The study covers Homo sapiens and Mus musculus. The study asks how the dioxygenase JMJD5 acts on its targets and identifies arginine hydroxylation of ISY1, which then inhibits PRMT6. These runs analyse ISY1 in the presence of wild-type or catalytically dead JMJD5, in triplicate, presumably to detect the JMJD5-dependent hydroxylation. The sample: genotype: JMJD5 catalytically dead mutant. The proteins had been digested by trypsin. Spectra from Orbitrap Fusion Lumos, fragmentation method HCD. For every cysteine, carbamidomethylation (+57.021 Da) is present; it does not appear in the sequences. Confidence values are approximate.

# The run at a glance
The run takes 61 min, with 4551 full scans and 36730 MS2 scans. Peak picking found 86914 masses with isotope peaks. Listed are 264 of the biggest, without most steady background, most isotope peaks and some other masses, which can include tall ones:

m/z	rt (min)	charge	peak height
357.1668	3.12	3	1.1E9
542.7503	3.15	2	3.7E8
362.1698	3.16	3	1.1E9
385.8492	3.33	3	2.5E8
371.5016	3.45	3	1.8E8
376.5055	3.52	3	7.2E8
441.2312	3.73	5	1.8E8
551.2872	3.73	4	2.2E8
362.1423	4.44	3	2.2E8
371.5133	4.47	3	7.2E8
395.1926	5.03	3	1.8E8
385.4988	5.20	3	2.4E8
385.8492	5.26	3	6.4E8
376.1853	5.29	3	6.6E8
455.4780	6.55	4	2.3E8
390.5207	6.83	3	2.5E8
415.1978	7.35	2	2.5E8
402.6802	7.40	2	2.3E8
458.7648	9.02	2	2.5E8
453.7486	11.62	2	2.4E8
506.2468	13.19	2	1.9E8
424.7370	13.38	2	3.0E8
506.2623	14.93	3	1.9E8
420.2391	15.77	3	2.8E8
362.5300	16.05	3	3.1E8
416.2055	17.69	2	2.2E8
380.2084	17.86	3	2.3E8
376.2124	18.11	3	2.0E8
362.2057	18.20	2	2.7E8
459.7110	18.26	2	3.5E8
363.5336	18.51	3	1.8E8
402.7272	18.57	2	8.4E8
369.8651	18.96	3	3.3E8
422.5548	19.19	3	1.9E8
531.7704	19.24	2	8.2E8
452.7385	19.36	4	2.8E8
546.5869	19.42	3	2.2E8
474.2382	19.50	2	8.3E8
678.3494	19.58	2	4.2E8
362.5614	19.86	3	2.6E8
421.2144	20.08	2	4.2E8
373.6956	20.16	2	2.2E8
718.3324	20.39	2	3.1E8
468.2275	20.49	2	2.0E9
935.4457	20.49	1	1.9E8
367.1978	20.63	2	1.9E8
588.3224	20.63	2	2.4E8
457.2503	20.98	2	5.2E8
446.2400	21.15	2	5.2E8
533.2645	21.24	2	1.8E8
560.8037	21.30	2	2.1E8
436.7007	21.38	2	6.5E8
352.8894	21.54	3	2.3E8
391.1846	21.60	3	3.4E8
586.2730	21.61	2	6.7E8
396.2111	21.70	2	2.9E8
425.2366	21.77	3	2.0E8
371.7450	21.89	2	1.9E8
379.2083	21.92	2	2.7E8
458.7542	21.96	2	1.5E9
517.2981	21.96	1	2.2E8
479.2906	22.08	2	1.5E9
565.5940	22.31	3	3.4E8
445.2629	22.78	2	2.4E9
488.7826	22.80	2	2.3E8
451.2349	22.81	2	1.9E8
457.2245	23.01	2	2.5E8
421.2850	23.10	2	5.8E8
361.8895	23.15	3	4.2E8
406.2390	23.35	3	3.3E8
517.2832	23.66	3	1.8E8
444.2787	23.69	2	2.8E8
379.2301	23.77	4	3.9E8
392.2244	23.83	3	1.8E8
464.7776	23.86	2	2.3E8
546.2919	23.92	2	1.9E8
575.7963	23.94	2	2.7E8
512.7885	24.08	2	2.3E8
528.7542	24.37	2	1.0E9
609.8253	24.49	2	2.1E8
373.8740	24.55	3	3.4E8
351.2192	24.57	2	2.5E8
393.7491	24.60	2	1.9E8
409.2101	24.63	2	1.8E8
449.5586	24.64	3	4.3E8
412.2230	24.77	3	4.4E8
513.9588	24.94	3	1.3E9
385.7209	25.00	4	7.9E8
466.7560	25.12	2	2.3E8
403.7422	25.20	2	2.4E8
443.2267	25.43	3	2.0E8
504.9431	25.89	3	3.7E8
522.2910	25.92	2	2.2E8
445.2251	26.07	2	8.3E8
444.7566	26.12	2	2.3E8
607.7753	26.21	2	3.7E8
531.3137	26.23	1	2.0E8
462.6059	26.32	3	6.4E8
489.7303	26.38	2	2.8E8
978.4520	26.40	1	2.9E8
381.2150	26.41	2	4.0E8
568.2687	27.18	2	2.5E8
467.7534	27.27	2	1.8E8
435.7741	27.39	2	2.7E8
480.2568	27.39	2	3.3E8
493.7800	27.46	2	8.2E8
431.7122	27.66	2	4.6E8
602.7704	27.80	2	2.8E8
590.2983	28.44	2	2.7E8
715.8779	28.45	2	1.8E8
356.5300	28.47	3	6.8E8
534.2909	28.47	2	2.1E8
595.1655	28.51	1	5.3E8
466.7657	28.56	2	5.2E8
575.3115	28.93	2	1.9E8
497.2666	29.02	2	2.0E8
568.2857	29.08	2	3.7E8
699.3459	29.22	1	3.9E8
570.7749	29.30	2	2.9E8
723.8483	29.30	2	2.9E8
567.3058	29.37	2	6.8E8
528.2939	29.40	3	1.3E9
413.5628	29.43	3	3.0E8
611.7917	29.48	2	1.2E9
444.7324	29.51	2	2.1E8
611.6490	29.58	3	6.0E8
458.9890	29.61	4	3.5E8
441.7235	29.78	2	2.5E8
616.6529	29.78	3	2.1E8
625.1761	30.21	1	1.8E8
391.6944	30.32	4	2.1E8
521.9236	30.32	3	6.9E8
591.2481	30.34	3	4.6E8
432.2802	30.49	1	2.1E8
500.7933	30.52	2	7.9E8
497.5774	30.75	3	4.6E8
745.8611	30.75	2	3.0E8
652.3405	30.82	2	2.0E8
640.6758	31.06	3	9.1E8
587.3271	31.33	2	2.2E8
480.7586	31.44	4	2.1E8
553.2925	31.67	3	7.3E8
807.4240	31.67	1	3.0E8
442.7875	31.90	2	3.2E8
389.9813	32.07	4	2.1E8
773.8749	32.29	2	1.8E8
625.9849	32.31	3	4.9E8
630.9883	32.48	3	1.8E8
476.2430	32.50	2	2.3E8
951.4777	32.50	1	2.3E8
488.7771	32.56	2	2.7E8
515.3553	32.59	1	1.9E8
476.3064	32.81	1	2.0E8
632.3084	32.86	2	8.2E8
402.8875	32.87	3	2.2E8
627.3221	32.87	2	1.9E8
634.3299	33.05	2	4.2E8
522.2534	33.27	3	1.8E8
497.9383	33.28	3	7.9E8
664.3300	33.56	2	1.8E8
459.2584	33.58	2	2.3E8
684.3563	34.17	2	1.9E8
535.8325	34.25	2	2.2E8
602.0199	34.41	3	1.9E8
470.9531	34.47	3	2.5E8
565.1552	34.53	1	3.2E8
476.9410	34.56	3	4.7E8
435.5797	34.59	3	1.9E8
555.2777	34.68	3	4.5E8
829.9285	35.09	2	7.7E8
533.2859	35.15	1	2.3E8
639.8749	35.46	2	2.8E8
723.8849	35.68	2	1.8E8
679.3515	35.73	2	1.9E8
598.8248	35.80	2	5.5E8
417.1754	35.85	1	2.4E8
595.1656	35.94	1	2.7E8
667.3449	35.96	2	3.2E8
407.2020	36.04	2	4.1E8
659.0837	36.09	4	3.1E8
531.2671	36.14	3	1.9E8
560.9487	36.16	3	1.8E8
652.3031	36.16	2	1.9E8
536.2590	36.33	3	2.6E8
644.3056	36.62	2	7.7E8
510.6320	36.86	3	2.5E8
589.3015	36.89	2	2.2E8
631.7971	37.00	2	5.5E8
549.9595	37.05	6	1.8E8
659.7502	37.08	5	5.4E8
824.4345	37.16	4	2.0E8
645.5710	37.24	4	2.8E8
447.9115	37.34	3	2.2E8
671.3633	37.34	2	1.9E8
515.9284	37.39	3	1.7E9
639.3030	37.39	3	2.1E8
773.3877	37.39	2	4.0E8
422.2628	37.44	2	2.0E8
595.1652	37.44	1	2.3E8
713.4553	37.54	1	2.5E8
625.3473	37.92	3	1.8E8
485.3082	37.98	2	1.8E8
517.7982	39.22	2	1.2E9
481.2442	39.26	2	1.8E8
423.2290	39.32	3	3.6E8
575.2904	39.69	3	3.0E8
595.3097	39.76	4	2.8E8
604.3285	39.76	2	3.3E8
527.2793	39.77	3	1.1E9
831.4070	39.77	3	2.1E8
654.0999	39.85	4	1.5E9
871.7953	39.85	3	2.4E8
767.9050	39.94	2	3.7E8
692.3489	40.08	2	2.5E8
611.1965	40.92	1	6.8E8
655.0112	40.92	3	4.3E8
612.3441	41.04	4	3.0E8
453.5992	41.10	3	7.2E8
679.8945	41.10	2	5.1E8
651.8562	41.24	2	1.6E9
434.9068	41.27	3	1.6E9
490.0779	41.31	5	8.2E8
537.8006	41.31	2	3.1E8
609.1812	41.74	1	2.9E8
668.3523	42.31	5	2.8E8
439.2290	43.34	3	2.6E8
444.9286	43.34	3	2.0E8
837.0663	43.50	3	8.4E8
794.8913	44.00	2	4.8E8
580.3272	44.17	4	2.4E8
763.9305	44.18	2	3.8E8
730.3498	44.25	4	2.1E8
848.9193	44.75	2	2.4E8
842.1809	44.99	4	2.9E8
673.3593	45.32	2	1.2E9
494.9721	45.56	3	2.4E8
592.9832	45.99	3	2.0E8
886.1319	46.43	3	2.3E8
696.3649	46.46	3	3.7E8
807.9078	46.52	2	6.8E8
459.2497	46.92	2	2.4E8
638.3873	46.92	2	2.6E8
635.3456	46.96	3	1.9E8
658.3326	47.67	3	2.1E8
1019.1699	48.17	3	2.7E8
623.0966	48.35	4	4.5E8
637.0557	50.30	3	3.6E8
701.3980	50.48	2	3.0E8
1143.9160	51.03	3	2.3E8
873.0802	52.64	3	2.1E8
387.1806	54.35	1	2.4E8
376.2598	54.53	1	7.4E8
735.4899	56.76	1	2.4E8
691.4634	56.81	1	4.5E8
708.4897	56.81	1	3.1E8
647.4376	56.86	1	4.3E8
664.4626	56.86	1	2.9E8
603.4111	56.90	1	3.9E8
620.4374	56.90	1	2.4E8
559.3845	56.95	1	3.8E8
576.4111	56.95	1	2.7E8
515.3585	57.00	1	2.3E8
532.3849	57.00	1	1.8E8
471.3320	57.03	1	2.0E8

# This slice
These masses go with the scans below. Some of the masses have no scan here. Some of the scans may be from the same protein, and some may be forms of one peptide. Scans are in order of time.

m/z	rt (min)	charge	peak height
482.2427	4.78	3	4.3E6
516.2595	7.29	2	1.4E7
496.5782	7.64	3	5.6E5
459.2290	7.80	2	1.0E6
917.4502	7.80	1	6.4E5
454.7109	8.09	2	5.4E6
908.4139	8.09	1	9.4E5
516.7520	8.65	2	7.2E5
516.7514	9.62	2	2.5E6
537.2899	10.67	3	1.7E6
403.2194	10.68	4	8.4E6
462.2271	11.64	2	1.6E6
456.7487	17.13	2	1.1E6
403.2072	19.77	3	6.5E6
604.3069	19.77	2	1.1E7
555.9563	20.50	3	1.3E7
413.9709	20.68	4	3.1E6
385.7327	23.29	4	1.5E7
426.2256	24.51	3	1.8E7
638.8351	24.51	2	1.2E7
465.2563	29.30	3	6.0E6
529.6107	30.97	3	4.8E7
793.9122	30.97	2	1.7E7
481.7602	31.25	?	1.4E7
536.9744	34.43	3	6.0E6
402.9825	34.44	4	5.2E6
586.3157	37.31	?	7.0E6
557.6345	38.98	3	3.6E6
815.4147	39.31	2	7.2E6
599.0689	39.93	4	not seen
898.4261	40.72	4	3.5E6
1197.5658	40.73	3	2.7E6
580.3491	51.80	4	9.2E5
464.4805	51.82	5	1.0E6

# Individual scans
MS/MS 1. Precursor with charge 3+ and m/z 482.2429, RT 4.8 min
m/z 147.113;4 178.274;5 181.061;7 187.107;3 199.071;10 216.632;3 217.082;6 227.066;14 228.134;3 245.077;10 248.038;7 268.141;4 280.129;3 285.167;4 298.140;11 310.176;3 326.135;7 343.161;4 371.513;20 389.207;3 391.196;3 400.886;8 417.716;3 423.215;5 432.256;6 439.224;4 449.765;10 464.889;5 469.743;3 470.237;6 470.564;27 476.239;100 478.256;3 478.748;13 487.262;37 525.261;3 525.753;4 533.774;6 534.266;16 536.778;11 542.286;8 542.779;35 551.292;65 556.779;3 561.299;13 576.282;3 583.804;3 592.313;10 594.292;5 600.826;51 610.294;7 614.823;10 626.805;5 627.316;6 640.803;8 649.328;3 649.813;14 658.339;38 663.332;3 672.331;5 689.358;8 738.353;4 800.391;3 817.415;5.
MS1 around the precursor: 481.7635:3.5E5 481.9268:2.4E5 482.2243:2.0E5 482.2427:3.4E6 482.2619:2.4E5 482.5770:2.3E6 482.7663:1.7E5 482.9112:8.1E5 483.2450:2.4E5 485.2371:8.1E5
Putative IDs:
1. EDVQRQQEREK	near certain
Protein: Cell division cycle 5-like protein (CDC5L, Q99459)
Peaks accounted for:
147.113: y1
216.632: y3++
217.082: a2
227.066: b2-H2O
228.134: int VQ
245.077: b2
285.167: int QR
326.135: b3-H2O
343.161: int DVQ
400.886: y9+++
432.256: y3
476.239: parent-H2O+++
478.256: y7-H2O++
478.748: y7-NH3++
487.262: y7++
542.286: y8-H2O++
542.779: y8-NH3++
551.292: y8++
561.299: y4
576.282: b9-H2O++
592.313: y9-NH3++
600.826: y9++
610.294: b5-H2O
640.803: b10-H2O++
649.328: y10-H2O++
649.813: b10++
658.339: y10++
672.331: y5-NH3
689.358: y5
738.353: b6-H2O
800.391: y6-NH3
817.415: y6

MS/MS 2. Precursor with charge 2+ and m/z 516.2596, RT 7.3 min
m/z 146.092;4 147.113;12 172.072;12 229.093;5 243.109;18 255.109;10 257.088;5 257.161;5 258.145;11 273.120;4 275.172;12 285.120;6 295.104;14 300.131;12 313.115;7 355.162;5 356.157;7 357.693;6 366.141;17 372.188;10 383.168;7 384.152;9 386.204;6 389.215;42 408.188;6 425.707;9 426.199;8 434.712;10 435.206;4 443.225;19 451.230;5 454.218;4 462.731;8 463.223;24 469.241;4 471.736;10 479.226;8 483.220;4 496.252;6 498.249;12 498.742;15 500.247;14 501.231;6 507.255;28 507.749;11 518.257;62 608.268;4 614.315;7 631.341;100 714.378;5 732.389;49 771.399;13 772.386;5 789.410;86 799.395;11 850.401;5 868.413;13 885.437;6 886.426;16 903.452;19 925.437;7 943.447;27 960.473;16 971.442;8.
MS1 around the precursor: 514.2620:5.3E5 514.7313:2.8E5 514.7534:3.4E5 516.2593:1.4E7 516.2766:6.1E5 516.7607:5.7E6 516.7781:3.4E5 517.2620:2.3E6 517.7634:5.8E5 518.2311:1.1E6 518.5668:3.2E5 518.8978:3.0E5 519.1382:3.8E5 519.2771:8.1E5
Putative IDs:
1. AGNGTLENQK	near certain
Protein: Nuclear factor of activated T-cells 5 (NFAT5, O94916)
Peaks accounted for:
147.113: y1
172.072: int GN
229.093: int GNG
243.109: b3
255.109: int NGT-H2O
257.161: y2-H2O
258.145: y2-NH3
273.120: int NGT
275.172: y2
300.131: b4
357.693: y6-H2O++
372.188: y3-NH3
383.168: b5-H2O
384.152: b5-NH3
386.204: y7-H2O++
389.215: y3
443.225: y8-H2O++
471.736: y9-H2O++
496.252: b6-H2O
500.247: y4-H2O
501.231: y4-NH3
507.255: parent-H2O++
507.749: parent-NH3++
518.257: y4
614.315: y5-NH3
631.341: y5
714.378: y6-H2O
732.389: y6
771.399: y7-H2O
772.386: y7-NH3
789.410: y7
885.437: y8-H2O
886.426: y8-NH3
903.452: y8
943.447: y9-NH3
960.473: y9

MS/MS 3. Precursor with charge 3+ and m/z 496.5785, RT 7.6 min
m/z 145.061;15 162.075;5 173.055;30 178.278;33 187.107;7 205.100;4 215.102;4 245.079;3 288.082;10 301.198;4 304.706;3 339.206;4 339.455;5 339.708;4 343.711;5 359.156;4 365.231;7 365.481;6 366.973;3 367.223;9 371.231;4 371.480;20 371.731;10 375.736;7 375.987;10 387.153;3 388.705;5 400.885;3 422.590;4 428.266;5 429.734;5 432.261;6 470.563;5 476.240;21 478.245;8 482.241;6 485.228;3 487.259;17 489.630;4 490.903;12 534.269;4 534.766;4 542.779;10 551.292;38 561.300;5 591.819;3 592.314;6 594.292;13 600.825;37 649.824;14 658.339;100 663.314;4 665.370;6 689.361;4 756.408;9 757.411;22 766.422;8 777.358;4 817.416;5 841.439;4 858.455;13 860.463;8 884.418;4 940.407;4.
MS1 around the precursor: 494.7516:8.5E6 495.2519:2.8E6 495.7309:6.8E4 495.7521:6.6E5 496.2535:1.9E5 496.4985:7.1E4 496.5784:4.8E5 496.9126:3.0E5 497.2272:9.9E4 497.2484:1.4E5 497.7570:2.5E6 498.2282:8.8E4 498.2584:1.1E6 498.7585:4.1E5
Relative to scan 1, this peptide measures about 43.01 Da heavier. Recurring here: that scan's y4, y5, y6, y7++, y8++, y9++, y9+++ and y10++. Moved by the same mass: scan 1's b2 to 288.082.
Putative IDs:
1. [+43.0058]-EDVQRQQEREK	very likely
Protein: Cell division cycle 5-like protein (CDC5L, Q99459)
Peaks accounted for:
145.061: a1
173.055: b1
187.107: int DV-CO
215.102: int DV
288.082: b2
359.156: a3
387.153: b3
400.885: y9+++
432.261: y3
487.259: y7++
490.903: parent-NH3+++
542.779: y8-NH3++
551.292: y8++
561.300: y4
591.819: y9-H2O++
592.314: y9-NH3++
600.825: y9++
649.824: y10-NH3++
658.339: y10++
689.361: y5
817.416: y6

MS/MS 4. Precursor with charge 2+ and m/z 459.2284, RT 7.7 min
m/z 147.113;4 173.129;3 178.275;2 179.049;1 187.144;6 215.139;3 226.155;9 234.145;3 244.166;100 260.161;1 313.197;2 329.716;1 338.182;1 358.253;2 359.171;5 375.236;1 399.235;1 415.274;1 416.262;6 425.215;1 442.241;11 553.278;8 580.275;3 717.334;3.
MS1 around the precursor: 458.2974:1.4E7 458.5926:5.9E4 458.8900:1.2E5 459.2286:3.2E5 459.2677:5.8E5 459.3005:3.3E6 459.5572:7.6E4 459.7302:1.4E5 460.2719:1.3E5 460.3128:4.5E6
Putative IDs:
1. SLHSCSVK	very likely
Protein: Nuclear factor of activated T-cells 5 (NFAT5, O94916)
Peaks accounted for:
147.113: y1
173.129: a2
338.182: b3
359.171: y6++
425.215: b4
580.275: y5
717.334: y6

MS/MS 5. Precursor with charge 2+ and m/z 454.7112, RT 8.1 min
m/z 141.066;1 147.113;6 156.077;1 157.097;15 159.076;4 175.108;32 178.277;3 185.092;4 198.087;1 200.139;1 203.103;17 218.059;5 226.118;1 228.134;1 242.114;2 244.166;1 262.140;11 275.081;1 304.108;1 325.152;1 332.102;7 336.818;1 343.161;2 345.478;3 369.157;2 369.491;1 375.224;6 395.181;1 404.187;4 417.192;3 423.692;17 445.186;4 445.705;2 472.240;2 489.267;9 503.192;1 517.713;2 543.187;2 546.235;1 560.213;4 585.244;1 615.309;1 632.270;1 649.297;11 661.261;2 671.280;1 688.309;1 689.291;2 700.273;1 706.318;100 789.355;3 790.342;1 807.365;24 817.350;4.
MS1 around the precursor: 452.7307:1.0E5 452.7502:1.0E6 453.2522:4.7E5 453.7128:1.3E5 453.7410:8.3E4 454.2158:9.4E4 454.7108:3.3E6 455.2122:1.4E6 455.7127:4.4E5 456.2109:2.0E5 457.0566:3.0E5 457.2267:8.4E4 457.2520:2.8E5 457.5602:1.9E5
Putative IDs:
1. TTGCNLDK	near certain
Protein: Nuclear factor of activated T-cells 5 (NFAT5, O94916)
Peaks accounted for:
141.066: int TG-H2O
147.113: y1
159.076: int TG
175.108: a2
185.092: b2-H2O
200.139: int NL-CO
203.103: b2
218.059: int GC
228.134: int NL
242.114: b3-H2O
262.140: y2
275.081: int CN
325.152: y5++
332.102: int GCN
343.161: int NLD
375.224: y3
395.181: y7-H2O++
404.187: y7++
445.186: int GCNL
445.705: parent-H2O++
472.240: y4-NH3
489.267: y4
503.192: int CNLD
632.270: y5-NH3
649.297: y5
688.309: y6-H2O
689.291: y6-NH3
706.318: y6
789.355: y7-H2O
790.342: y7-NH3
807.365: y7

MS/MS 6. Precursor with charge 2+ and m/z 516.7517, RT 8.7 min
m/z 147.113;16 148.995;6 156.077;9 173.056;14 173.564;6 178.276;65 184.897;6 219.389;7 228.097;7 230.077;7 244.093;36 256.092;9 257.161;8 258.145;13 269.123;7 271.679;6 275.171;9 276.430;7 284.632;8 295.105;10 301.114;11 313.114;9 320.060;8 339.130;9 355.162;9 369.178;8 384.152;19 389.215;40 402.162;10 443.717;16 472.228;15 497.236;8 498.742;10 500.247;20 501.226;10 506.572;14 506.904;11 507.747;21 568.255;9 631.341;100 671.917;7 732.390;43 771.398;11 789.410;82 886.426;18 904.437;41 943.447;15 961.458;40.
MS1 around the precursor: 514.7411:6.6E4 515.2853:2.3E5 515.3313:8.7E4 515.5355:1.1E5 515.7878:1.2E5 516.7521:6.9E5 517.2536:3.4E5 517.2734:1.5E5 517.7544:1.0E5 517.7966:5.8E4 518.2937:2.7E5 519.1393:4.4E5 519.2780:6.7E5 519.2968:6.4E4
Against scan 2, this peptide measures about 0.98 Da heavier. The peaks in common include scan 2's y1, y2, y3, y5, y6 and y7. Moved by the same mass: scan 2's b3 to 244.093, b4 to 301.114, y8 to 904.437, y9 to 961.458.
Putative IDs:
1. AGN[+0.9840]GTLENQK	near certain
Protein: Nuclear factor of activated T-cells 5 (NFAT5, O94916)
Peaks accounted for:
147.113: y1
173.056: int GN[+0.9840]
230.077: int GN[+0.9840]G
244.093: b3
257.161: y2-H2O
258.145: y2-NH3
275.171: y2
301.114: b4
384.152: b5-H2O
389.215: y3
402.162: b5
443.717: y8-H2O++
472.228: y9-H2O++
497.236: b6-H2O
500.247: y4-H2O
501.226: y4-NH3
507.747: parent-H2O++
631.341: y5
732.390: y6
771.398: y7-H2O
789.410: y7
886.426: y8-H2O
904.437: y8
943.447: y9-H2O
961.458: y9

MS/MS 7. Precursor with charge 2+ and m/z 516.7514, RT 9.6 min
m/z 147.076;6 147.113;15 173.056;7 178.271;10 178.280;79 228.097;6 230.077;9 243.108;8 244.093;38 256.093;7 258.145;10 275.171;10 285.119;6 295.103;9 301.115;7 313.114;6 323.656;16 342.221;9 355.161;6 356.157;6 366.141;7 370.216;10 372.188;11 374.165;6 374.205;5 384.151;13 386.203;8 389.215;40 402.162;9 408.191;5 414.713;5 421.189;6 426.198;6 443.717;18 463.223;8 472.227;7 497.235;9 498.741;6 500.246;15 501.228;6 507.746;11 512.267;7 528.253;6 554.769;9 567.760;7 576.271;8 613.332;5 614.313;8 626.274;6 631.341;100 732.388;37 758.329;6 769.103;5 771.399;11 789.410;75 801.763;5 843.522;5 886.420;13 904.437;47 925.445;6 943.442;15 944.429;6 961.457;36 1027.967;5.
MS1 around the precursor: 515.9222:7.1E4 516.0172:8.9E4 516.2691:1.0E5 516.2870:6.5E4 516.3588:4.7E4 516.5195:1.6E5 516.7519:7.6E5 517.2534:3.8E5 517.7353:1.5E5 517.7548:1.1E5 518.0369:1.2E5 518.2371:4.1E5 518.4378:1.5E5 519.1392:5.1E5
The same precursor as scan 6. The peaks in common include scan 6's y1, y2, y3, y5, y6, y7, y8 and y9.
Putative IDs:
1. AGN[+0.9840]GTLENQK	near certain
Protein: Nuclear factor of activated T-cells 5 (NFAT5, O94916)
Peaks accounted for:
147.113: y1
173.056: int GN[+0.9840]
230.077: int GN[+0.9840]G
243.108: int NQ
244.093: b3
258.145: y2-NH3
275.171: y2
301.115: b4
372.188: y3-NH3
374.165: a5
384.151: b5-H2O
386.203: y7-H2O++
389.215: y3
402.162: b5
443.717: y8-H2O++
472.227: y9-H2O++
497.235: b6-H2O
500.246: y4-H2O
501.228: y4-NH3
507.746: parent-H2O++
613.332: y5-H2O
614.313: y5-NH3
626.274: b7-H2O
631.341: y5
732.388: y6
758.329: b8
771.399: y7-H2O
789.410: y7
886.420: y8-H2O
904.437: y8
943.442: y9-H2O
944.429: y9-NH3
961.457: y9

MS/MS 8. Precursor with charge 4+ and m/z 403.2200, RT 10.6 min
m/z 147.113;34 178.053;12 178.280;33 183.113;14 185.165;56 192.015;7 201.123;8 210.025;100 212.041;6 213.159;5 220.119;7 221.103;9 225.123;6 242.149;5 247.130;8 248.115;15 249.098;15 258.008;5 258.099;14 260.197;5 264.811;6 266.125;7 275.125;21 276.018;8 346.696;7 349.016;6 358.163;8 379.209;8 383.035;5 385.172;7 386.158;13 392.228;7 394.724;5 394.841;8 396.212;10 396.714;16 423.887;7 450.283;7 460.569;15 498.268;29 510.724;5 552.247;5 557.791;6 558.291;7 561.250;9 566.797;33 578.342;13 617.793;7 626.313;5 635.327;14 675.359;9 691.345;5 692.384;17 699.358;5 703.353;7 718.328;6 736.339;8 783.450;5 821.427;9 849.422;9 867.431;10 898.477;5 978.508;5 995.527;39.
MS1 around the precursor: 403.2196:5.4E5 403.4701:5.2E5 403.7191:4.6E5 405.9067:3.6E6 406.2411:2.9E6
Putative IDs:
1. VIQHHPDRHETLK	near certain
Protein: THO complex subunit 7 (THOC7, Q6I9Y2)
Peaks accounted for:
147.113: y1
185.165: a2
213.159: b2
260.197: y2
379.209: int IQH
392.228: y6++
423.887: y10+++
498.268: y8++
557.791: y9-H2O++
558.291: y9-H2O++ isotope
566.797: y9++
635.327: y10++
699.358: y11++
736.339: int PDRHET
783.450: y6
898.477: y7
978.508: y8-NH3
995.527: y8

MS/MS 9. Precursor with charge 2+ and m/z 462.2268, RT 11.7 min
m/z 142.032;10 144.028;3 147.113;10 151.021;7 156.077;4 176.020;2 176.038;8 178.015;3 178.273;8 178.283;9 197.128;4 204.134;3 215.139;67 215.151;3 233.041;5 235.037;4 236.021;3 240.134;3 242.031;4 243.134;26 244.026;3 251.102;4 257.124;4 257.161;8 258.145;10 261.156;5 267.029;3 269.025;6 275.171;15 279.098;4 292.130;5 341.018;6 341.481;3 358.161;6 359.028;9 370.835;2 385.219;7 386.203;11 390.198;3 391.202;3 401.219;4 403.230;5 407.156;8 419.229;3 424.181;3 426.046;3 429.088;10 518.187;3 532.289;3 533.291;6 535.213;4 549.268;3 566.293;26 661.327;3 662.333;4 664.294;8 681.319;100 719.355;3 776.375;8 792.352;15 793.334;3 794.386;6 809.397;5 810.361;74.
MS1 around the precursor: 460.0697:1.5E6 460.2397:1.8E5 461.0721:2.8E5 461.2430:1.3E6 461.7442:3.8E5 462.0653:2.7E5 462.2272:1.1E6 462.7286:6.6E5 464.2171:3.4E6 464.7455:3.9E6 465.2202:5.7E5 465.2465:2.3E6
Putative IDs:
1. LEDYQQK	near certain
Protein: Nuclear pore complex protein Nup160 (NUP160, Q12769)
Peaks accounted for:
147.113: y1
215.139: a2
243.134: b2
251.102: int DY-CO
257.124: int QQ
257.161: y2-H2O
258.145: y2-NH3
275.171: y2
279.098: int DY
292.130: int YQ
358.161: b3
385.219: y3-H2O
386.203: y3-NH3
403.230: y3
407.156: int DYQ
535.213: int DYQQ
549.268: y4-NH3
566.293: y4
664.294: y5-NH3
681.319: y5
792.352: y6-H2O
793.334: y6-NH3
810.361: y6
Likely co-fragmented peptide: IFRDEGGK (2+, m/z 461.24): y2 204.134, y3 261.156, y4 390.198, b4 532.289, b5 661.327

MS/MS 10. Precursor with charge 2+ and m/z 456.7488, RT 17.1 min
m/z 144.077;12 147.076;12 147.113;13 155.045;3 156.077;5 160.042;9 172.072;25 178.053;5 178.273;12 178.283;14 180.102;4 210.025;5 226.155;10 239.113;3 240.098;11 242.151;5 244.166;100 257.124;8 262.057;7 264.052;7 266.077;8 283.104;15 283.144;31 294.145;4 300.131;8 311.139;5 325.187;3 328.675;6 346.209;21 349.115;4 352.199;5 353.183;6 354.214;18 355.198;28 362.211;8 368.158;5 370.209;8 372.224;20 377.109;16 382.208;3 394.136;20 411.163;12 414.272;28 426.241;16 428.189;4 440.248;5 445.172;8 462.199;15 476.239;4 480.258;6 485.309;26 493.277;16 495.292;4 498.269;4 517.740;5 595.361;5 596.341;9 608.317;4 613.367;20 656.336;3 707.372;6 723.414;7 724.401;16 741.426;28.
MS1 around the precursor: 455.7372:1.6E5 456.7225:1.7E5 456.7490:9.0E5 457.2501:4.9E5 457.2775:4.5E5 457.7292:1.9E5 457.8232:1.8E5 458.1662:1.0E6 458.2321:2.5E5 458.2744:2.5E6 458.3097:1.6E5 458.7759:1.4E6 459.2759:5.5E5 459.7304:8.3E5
Putative IDs:
1. [+43.0058]-QQQIQPK	likely
2. [+43.0058]-QQQLQPK	long shot
Protein: Nuclear factor of activated T-cells 5 (NFAT5, O94916)
Fragments explained for the first candidate:
144.077: a1
147.113: y1
172.072: b1
226.155: y2-H2O
242.151: int QI
244.166: y2
257.124: int QQ
283.104: b2-NH3
300.131: b2
354.214: y3-H2O
355.198: y3-NH3
370.209: int QQI
372.224: y3
411.163: b3-NH3
428.189: b3
485.309: y4
498.269: int QQIQ
596.341: y5-NH3
613.367: y5
724.401: y6-NH3
741.426: y6

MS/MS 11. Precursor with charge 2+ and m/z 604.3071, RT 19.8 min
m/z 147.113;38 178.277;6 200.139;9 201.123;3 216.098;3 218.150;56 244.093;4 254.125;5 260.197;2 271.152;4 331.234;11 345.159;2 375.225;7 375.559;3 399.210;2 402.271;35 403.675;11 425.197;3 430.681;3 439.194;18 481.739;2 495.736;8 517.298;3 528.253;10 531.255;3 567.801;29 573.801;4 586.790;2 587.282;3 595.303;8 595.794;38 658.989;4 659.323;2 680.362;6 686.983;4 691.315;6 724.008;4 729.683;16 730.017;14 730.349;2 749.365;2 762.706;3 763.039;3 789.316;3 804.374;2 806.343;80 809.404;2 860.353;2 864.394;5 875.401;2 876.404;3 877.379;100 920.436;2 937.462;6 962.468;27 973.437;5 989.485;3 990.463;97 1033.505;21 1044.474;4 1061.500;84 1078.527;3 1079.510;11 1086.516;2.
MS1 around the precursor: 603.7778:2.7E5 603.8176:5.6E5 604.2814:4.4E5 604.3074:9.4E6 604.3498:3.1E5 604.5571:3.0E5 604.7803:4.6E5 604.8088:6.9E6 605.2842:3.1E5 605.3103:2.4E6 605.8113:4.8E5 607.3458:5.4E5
Putative IDs:
1. NRQEYDALAK	near certain
Protein: THO complex subunit 7 (THOC7, Q6I9Y2)
Peaks accounted for:
147.113: y1
200.139: y2-H2O
201.123: y2-NH3
218.150: y2
254.125: b2-NH3
271.152: b2
331.234: y3
399.210: b3
402.271: y4
403.675: b6++
430.681: b7-NH3++
439.194: b7++
495.736: b8++
517.298: y5
528.253: b4
531.255: b9++
595.303: parent-H2O++
595.794: parent-NH3++
680.362: y6
691.315: b5
789.316: b6-NH3
806.343: b6
809.404: y7
860.353: b7-NH3
877.379: b7
920.436: y8-NH3
937.462: y8
962.468: a8
973.437: b8-NH3
990.463: b8
1033.505: a9
1044.474: b9-NH3
1061.500: b9

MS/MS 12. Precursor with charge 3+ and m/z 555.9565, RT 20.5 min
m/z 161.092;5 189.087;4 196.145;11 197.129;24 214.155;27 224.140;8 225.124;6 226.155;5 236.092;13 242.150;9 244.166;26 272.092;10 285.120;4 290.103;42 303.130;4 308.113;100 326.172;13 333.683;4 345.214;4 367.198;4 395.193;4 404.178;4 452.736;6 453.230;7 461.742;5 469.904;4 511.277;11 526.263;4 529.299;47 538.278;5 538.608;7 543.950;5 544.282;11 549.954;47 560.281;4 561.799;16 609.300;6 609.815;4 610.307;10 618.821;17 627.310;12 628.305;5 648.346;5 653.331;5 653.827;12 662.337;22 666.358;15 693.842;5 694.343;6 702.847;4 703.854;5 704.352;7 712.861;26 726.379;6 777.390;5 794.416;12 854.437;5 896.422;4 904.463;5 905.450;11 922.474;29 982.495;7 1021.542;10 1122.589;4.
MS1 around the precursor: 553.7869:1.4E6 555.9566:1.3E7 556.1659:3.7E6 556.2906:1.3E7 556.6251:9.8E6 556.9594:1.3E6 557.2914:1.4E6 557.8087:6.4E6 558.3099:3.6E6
Putative IDs:
1. QLTSNTVQQHPSTPK	near certain
Protein: Nuclear factor of activated T-cells 5 (NFAT5, O94916)
Peaks accounted for:
161.092: int TS-CO
189.087: int TS
214.155: a2
224.140: b2-H2O
225.124: b2-NH3
226.155: y2-H2O
242.150: b2
244.166: y2
285.120: int TSN-H2O
303.130: int TSN
326.172: b3-NH3
333.683: y6++
345.214: y3
404.178: int TSNT
452.736: y8-H2O++
453.230: y8-NH3++
461.742: y8++
511.277: y9++
526.263: b5-H2O
529.299: y5
549.954: parent-H2O+++
560.281: b10-H2O++
561.799: y10++
609.300: b11-NH3++
609.815: y11-H2O++
610.307: y11-NH3++
618.821: y11++
627.310: b6-H2O
648.346: y6-H2O
653.331: y12-H2O++
653.827: y12-NH3++
662.337: y12++
666.358: y6
702.847: b13-H2O++
703.854: y13-H2O++
704.352: y13-NH3++
712.861: y13++
726.379: b7-H2O
777.390: y7-NH3
794.416: y7
854.437: b8-H2O
904.463: y8-H2O
905.450: y8-NH3
922.474: y8
982.495: b9-H2O
1021.542: y9
1122.589: y10

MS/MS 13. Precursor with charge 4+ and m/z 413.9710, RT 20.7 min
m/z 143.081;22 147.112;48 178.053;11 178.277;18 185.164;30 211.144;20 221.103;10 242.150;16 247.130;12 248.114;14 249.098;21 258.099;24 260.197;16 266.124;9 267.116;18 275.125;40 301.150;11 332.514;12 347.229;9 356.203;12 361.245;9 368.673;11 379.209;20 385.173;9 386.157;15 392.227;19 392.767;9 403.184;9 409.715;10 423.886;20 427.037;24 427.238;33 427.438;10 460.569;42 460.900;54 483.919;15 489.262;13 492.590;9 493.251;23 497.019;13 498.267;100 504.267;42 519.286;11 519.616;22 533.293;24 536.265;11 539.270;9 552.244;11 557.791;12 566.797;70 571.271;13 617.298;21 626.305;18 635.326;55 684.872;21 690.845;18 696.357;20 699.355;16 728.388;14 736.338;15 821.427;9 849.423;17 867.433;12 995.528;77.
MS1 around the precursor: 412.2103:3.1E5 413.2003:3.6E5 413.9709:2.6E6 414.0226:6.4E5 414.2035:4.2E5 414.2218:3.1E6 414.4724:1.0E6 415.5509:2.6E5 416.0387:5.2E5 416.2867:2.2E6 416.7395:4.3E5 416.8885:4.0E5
Relative to scan 8, the neutral mass is about 43.00 Da heavier. Shared peaks include that scan's y2, y6++, y8, y8++, y9++, y10++, y10+++ and y11++.
Putative IDs:
1. [+43.0058]-VIQHHPDRHETLK	likely
Protein: THO complex subunit 7 (THOC7, Q6I9Y2), if the peptide is right
Peaks accounted for:
143.081: b1
147.112: y1
242.150: int IQ
247.130: int HH-CO
260.197: y2
266.124: int QH
275.125: int HH
332.514: y8+++
361.245: y3
379.209: int IQH
392.227: y6++
403.184: int QHH
409.715: parent-NH3++++
423.886: y10+++
489.262: y8-H2O++
498.267: y8++
504.267: y12+++
557.791: y9-H2O++
566.797: y9++
635.326: y10++
690.845: y11-NH3++
699.355: y11++
736.338: int PDRHET
995.528: y8

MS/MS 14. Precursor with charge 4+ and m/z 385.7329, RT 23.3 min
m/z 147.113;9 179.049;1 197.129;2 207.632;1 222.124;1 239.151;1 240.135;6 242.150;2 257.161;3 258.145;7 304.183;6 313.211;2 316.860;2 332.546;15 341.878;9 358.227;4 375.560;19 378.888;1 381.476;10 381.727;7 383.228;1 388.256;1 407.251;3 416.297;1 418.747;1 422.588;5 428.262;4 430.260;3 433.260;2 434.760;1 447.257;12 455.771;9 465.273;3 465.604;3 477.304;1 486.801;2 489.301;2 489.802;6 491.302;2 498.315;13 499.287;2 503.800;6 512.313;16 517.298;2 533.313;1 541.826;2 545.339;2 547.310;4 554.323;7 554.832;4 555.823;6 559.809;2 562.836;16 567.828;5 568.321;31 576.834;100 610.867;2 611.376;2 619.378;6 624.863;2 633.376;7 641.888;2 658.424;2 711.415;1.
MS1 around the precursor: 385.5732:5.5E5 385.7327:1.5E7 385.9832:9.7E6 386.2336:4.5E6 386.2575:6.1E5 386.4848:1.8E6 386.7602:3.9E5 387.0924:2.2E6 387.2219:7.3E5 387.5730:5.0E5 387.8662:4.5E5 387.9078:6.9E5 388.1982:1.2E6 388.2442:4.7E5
Putative IDs:
1. RRELRAAGIEIQK	near certain
Protein: Cell division cycle 5-like protein (CDC5L, Q99459)
Peaks accounted for:
147.113: y1
242.150: int IQ
257.161: y2-H2O
258.145: y2-NH3
304.183: b8+++
313.211: b2
341.878: b9+++
381.476: parent-NH3++++
381.727: parent-NH3++++ isotope
383.228: b6-NH3++
388.256: y3
418.747: b7-NH3++
422.588: b11+++
447.257: b8-NH3++
455.771: b8++
465.273: b12+++
465.604: b12+++ isotope
499.287: y4-H2O
503.800: b9-NH3++
512.313: b9++
517.298: y4
567.828: b10-H2O++
568.321: b10-NH3++
576.834: b10++
624.863: b11-NH3++
633.376: b11++

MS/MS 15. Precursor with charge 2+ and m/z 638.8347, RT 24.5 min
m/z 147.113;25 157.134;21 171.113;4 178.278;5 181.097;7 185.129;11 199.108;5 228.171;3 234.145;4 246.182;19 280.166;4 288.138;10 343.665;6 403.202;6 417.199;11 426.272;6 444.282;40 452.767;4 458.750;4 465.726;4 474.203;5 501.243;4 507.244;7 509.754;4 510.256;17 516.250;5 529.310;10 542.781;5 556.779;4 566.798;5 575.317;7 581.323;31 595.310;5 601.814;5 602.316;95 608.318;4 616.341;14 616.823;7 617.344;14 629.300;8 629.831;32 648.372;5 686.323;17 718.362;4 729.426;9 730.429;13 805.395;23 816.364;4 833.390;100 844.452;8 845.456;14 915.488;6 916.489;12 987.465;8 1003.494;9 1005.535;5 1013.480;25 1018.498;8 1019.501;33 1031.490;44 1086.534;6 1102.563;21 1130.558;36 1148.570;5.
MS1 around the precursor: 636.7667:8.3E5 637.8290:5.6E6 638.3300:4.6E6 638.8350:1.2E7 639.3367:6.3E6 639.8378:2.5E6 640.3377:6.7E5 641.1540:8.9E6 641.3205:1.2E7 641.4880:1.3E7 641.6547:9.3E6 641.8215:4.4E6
Putative IDs:
1. DRTQQGFPTVK	near certain
Protein: Nuclear factor of activated T-cells 5 (NFAT5, O94916)
Peaks accounted for:
147.113: y1
171.113: int PT-CO
181.097: int PT-H2O
199.108: int PT
228.171: y2-H2O
246.182: y2
343.665: b6++
417.199: b7++
426.272: y4-H2O
444.282: y4
465.726: b8++
501.243: b4
507.244: b9-H2O++
516.250: b9++
556.779: b10-H2O++
581.323: y10++
629.300: b5
629.831: parent-H2O++
648.372: y6
686.323: b6
805.395: a7
816.364: b7-NH3
833.390: b7
1003.494: a9
1005.535: y9
1013.480: b9-H2O
1031.490: b9
1102.563: a10
1130.558: b10

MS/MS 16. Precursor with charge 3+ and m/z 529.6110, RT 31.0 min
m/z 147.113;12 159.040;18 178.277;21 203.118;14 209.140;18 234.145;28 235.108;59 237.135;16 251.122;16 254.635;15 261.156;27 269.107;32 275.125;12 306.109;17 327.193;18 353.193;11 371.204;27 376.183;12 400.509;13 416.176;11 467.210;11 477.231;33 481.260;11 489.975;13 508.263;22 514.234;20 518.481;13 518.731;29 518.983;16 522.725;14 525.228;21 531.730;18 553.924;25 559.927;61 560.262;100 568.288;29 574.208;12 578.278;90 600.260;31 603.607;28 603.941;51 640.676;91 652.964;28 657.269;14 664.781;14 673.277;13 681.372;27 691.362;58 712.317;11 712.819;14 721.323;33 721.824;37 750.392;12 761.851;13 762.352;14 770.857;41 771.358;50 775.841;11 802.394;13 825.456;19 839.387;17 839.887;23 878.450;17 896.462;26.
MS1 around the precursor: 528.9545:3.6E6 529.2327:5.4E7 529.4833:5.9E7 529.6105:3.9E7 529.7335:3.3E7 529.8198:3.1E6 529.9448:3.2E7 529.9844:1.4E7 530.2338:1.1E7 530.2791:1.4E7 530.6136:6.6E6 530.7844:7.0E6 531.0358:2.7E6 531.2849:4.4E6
Putative IDs:
1. APHYVLSQLTTDNK	near certain
Protein: Nuclear factor of activated T-cells 5 (NFAT5, O94916)
Peaks accounted for:
147.113: y1
261.156: y2
376.183: y3
477.231: y4
560.262: y5-H2O
568.288: b5
578.278: y5
681.372: b6
691.362: y6
750.392: b7-H2O
802.394: y7-NH3
878.450: b8-H2O
896.462: b8

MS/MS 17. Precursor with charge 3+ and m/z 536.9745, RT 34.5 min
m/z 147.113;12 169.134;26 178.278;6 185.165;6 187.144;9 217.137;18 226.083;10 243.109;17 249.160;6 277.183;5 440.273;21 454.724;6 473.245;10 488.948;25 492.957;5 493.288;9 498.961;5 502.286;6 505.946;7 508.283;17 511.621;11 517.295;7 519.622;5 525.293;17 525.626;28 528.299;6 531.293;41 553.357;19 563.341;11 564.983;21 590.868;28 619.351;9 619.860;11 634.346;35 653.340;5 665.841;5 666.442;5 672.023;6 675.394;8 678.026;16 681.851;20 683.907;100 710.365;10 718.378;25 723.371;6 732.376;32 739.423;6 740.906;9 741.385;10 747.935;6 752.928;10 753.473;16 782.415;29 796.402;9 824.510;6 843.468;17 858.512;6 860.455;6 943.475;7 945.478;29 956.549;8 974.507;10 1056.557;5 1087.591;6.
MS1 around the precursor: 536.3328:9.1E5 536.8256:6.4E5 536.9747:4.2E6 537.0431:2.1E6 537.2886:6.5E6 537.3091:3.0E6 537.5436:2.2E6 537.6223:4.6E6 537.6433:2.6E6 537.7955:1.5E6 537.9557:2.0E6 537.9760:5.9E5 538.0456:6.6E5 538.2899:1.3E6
Putative IDs:
1. NQWSRIASLLHRK	near certain
Protein: Cell division cycle 5-like protein (CDC5L, Q99459)
Peaks accounted for:
147.113: y1
226.083: b2-NH3
243.109: b2
277.183: y4++
440.273: y3
498.961: y12+++
531.293: parent-NH3+++
553.357: y4
590.868: y10++
666.442: y5
675.394: y11-NH3++
683.907: y11++
739.423: y12-NH3++
747.935: y12++
753.473: y6
824.510: y7
943.475: b8
1056.557: b9

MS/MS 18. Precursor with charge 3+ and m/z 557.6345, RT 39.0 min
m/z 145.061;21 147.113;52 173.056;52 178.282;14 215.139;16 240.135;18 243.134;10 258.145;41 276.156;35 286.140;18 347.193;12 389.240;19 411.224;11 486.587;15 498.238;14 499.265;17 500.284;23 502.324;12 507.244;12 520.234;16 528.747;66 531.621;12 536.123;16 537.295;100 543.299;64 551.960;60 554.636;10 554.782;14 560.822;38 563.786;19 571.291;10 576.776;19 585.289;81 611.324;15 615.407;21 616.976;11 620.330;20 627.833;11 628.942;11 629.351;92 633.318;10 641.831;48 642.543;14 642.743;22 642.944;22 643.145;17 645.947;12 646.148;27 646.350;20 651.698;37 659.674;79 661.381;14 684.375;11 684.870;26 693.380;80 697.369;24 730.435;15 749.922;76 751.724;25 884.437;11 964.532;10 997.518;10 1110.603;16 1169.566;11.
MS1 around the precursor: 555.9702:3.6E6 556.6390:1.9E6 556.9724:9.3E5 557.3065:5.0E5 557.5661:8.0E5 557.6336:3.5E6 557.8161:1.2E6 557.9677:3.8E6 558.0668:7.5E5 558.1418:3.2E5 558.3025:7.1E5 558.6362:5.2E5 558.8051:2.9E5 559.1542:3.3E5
Putative IDs:
1. [+43.0058]-ELQHRYADLLLEK	very likely
Protein: Cell division cycle 5-like protein (CDC5L, Q99459)
Peaks accounted for:
145.061: a1
147.113: y1
173.056: b1
215.139: int LE-CO
243.134: int LE
258.145: a2
276.156: y2
286.140: b2
389.240: y3
500.284: y12+++
502.324: y4
520.234: b8-NH3++
528.747: b8++
551.960: parent-NH3+++
560.822: y9++
576.776: b9-NH3++
585.289: b9++
615.407: y5
629.351: y10++
633.318: b10-NH3++
641.831: b10++
684.375: y11-H2O++
684.870: y11-NH3++
693.380: y11++
730.435: y6
749.922: y12++
964.532: y8
1169.566: b9

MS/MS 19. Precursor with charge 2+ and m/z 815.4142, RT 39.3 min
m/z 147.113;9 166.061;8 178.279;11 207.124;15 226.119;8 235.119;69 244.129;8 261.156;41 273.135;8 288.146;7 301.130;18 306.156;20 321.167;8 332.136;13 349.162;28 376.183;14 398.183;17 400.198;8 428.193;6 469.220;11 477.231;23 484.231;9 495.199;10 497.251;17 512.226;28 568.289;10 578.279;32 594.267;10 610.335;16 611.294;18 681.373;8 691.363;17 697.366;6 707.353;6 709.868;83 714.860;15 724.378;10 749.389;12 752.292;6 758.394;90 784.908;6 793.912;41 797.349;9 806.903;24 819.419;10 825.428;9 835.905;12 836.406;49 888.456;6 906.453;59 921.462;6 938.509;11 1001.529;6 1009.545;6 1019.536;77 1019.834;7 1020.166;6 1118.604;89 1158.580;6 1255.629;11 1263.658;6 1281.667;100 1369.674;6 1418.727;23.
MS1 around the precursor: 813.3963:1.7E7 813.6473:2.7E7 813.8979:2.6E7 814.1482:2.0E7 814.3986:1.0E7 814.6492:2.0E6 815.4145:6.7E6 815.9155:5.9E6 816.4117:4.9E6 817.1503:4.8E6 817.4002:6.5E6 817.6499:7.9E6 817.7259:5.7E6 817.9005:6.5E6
Against scan 16, this peptide measures about 43.00 Da heavier. The peaks in common include that scan's y1, y2, y3, y4, y5 and y6. Shifted by that mass: that scan's b5 to 611.294, b6 to 724.378.
Putative IDs:
1. [+43.0058]-APHYVLSQLTTDNK	very likely
Protein: Nuclear factor of activated T-cells 5 (NFAT5, O94916)
Peaks accounted for:
147.113: y1
207.124: int PH-CO
235.119: int PH
244.129: y2-NH3
261.156: y2
273.135: int HY-CO
301.130: int HY
321.167: a3
349.162: b3
376.183: y3
398.183: int PHY
400.198: int HYV
477.231: y4
484.231: a4
497.251: int PHYV
512.226: b4
578.279: y5
610.335: int PHYVL
611.294: b5
691.363: y6
697.366: int PHYVLS
709.868: y12++
724.378: b6
749.389: y13-H2O++
758.394: y13++
806.903: parent-NH3++
819.419: y7
906.453: y8
921.462: b8-H2O
1001.529: y9-H2O
1019.536: y9
1118.604: y10
1263.658: y11-H2O
1281.667: y11
1369.674: b12
1418.727: y12

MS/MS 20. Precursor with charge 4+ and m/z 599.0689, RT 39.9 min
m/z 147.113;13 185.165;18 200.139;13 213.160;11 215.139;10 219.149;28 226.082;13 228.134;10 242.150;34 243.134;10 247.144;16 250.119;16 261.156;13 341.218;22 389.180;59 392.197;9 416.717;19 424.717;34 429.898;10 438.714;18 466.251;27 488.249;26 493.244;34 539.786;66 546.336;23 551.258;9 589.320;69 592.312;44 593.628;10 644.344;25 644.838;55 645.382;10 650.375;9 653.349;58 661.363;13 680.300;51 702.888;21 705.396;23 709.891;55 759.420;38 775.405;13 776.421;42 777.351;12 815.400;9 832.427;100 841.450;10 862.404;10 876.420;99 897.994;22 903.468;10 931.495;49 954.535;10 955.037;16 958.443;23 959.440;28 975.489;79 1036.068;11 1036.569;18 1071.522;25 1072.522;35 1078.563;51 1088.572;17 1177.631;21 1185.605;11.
Putative IDs:
1. LEGHNEPVVLQVFVGNDSGRVK	near certain
Protein: Nuclear factor of activated T-cells 5 (NFAT5, O94916)
Peaks accounted for:
147.113: y1
185.165: int VL-CO
200.139: int QV-CO
213.160: int VL
215.139: a2
219.149: int VF-CO
228.134: int QV
242.150: int LQ
243.134: b2
247.144: int VF
341.218: int VLQ
389.180: b7++
416.717: y8++
438.714: b8++
466.251: y9++
488.249: b9++
539.786: y10++
546.336: y5
551.258: b5
589.320: y11++
644.838: y12-NH3++
653.349: y12++
661.363: y6
680.300: b6
709.891: y13++
759.420: y14++
775.405: y7
777.351: b7
815.400: y8-NH3
832.427: y8
876.420: b8
931.495: y9
975.489: b9
1078.563: y10
1088.572: b10
1177.631: y11

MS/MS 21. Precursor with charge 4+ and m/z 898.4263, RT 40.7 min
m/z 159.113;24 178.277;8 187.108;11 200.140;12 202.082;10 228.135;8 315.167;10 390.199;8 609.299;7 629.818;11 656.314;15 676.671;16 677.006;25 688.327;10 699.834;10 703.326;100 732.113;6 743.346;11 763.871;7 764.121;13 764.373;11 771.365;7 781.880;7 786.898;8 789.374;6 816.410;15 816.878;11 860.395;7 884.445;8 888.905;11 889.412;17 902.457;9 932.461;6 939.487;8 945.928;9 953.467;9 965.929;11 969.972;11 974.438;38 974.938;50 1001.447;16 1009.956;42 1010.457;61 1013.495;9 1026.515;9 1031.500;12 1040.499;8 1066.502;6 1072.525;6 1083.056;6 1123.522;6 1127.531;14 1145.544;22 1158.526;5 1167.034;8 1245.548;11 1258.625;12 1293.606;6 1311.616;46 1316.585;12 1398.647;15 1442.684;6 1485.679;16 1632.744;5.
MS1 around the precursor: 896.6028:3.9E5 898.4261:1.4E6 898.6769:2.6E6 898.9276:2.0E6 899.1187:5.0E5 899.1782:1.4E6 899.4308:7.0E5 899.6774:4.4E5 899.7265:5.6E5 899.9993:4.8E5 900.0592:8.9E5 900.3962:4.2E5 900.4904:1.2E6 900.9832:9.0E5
Putative IDs:
1. SVGSTQQTLENISNIAGNGSFSSPSSSHLPSENEK	near certain
Protein: Nuclear factor of activated T-cells 5 (NFAT5, O94916)
Peaks accounted for:
159.113: a2
187.108: b2
200.140: int NI-CO
202.082: int SN
228.135: int NI
315.167: int NIS
390.199: y3
609.299: int PSSSHL
656.314: y12++
688.327: b7
699.834: y13++
703.326: y6
743.346: y14++
771.365: b8-H2O
789.374: b8
816.410: y7
816.878: y15++
860.395: y16++
884.445: b9-H2O
888.905: y17++
889.412: y17++ isotope
902.457: b9
945.928: y18++
953.467: y8
965.929: y19-NH3++
974.438: y19++
974.938: y19++ isotope
1001.447: y20-NH3++
1009.956: y20++
1010.457: y20++ isotope
1013.495: b10-H2O
1031.500: b10
1040.499: y9
1066.502: y21++
1123.522: y22++
1127.531: y10
1145.544: b11
1158.526: y23-NH3++
1167.034: y23++
1258.625: b12
1293.606: y12-H2O
1311.616: y12
1398.647: y13
1442.684: b14-NH3
1485.679: y14
1632.744: y15

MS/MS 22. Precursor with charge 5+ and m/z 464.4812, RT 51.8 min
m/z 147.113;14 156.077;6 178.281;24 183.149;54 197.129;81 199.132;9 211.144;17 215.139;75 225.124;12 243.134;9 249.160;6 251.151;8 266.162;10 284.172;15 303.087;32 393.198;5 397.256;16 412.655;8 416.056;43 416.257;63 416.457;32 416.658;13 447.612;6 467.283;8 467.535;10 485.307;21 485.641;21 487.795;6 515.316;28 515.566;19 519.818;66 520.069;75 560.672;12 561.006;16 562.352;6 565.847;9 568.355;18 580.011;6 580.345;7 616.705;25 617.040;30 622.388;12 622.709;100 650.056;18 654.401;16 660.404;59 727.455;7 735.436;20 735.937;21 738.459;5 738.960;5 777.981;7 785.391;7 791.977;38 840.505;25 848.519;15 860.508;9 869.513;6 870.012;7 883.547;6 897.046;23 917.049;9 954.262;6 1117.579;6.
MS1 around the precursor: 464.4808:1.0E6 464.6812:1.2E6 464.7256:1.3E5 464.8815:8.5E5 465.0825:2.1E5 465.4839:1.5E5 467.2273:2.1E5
Putative IDs:
1. ELPLYARPIFLRLLPELHK	near certain
Protein: Long-chain fatty acid transport protein 4 (SLC27A4, Q6P1M0)
Peaks accounted for:
147.113: y1
199.132: y3++
215.139: a2
225.124: b2-H2O
243.134: b2
266.162: y2-H2O
284.172: y2
397.256: y3
416.056: y17^5
416.257: y7-H2O++
568.355: y14+++
622.709: y15+++
660.404: y16+++
735.436: b12++
735.937: b12++ isotope
738.459: y12++
738.960: y12++ isotope
791.977: b13++
848.519: b14++
897.046: b15++

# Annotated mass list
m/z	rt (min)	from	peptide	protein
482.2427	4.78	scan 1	EDVQRQQEREK	CDC5L
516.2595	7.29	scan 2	AGNGTLENQK	NFAT5
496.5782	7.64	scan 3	[+43.0058]-EDVQRQQEREK	CDC5L
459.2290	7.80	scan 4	SLHSCSVK	NFAT5
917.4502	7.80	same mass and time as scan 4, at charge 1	SLHSCSVK	NFAT5
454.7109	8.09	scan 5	TTGCNLDK	NFAT5
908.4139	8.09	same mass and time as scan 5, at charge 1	TTGCNLDK	NFAT5
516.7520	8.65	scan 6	AGN[+0.9840]GTLENQK	NFAT5
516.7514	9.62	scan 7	AGN[+0.9840]GTLENQK	NFAT5
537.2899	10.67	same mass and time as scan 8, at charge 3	VIQHHPDRHETLK	THOC7
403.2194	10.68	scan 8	VIQHHPDRHETLK	THOC7
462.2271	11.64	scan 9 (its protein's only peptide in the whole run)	LEDYQQK	NUP160 (rests on one peptide)
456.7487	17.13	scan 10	[+43.0058]-QQQIQPK (I or L uncertain)	NFAT5
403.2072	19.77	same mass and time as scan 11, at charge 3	NRQEYDALAK	THOC7
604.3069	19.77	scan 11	NRQEYDALAK	THOC7
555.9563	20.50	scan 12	QLTSNTVQQHPSTPK	NFAT5
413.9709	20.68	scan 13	[+43.0058]-VIQHHPDRHETLK (uncertain)	THOC7, if the peptide is right
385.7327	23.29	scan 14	RRELRAAGIEIQK	CDC5L
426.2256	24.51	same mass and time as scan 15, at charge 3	DRTQQGFPTVK	NFAT5
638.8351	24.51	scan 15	DRTQQGFPTVK	NFAT5
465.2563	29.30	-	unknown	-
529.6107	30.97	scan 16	APHYVLSQLTTDNK	NFAT5
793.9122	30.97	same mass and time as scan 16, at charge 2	APHYVLSQLTTDNK	NFAT5
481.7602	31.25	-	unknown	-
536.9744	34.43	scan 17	NQWSRIASLLHRK	CDC5L
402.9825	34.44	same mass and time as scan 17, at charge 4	NQWSRIASLLHRK	CDC5L
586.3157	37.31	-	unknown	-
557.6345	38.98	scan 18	[+43.0058]-ELQHRYADLLLEK	CDC5L
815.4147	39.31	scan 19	[+43.0058]-APHYVLSQLTTDNK	NFAT5
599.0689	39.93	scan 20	LEGHNEPVVLQVFVGNDSGRVK	NFAT5
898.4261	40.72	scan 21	SVGSTQQTLENISNIAGNGSFSSPSSSHLPSENEK	NFAT5
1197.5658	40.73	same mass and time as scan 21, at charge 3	SVGSTQQTLENISNIAGNGSFSSPSSSHLPSENEK	NFAT5
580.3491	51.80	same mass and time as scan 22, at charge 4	ELPLYARPIFLRLLPELHK	SLC27A4
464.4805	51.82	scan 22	ELPLYARPIFLRLLPELHK	SLC27A4

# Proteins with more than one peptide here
- Scans 1, 3, 14, 17 and 18: 4 peptides of Cell division cycle 5-like protein (CDC5L, Q99459). These scans cover residues 29-41, 188-200 and 772-795 of its 802 residues.
- Scans 2, 4, 5, 6, 7, 10, 12, 15, 16, 19, 20 and 21: 9 peptides of Nuclear factor of activated T-cells 5 (NFAT5, O94916). These scans cover residues 123-137, 232-245, 250-259, 307-339, 451-458, 577-584 and 627-668 of its 1531 residues.
- Scans 8 and 11: 2 peptides of THO complex subunit 7 (THOC7, Q6I9Y2). These scans cover residues 115-137 of its 204 residues. Scan 13 may belong here too.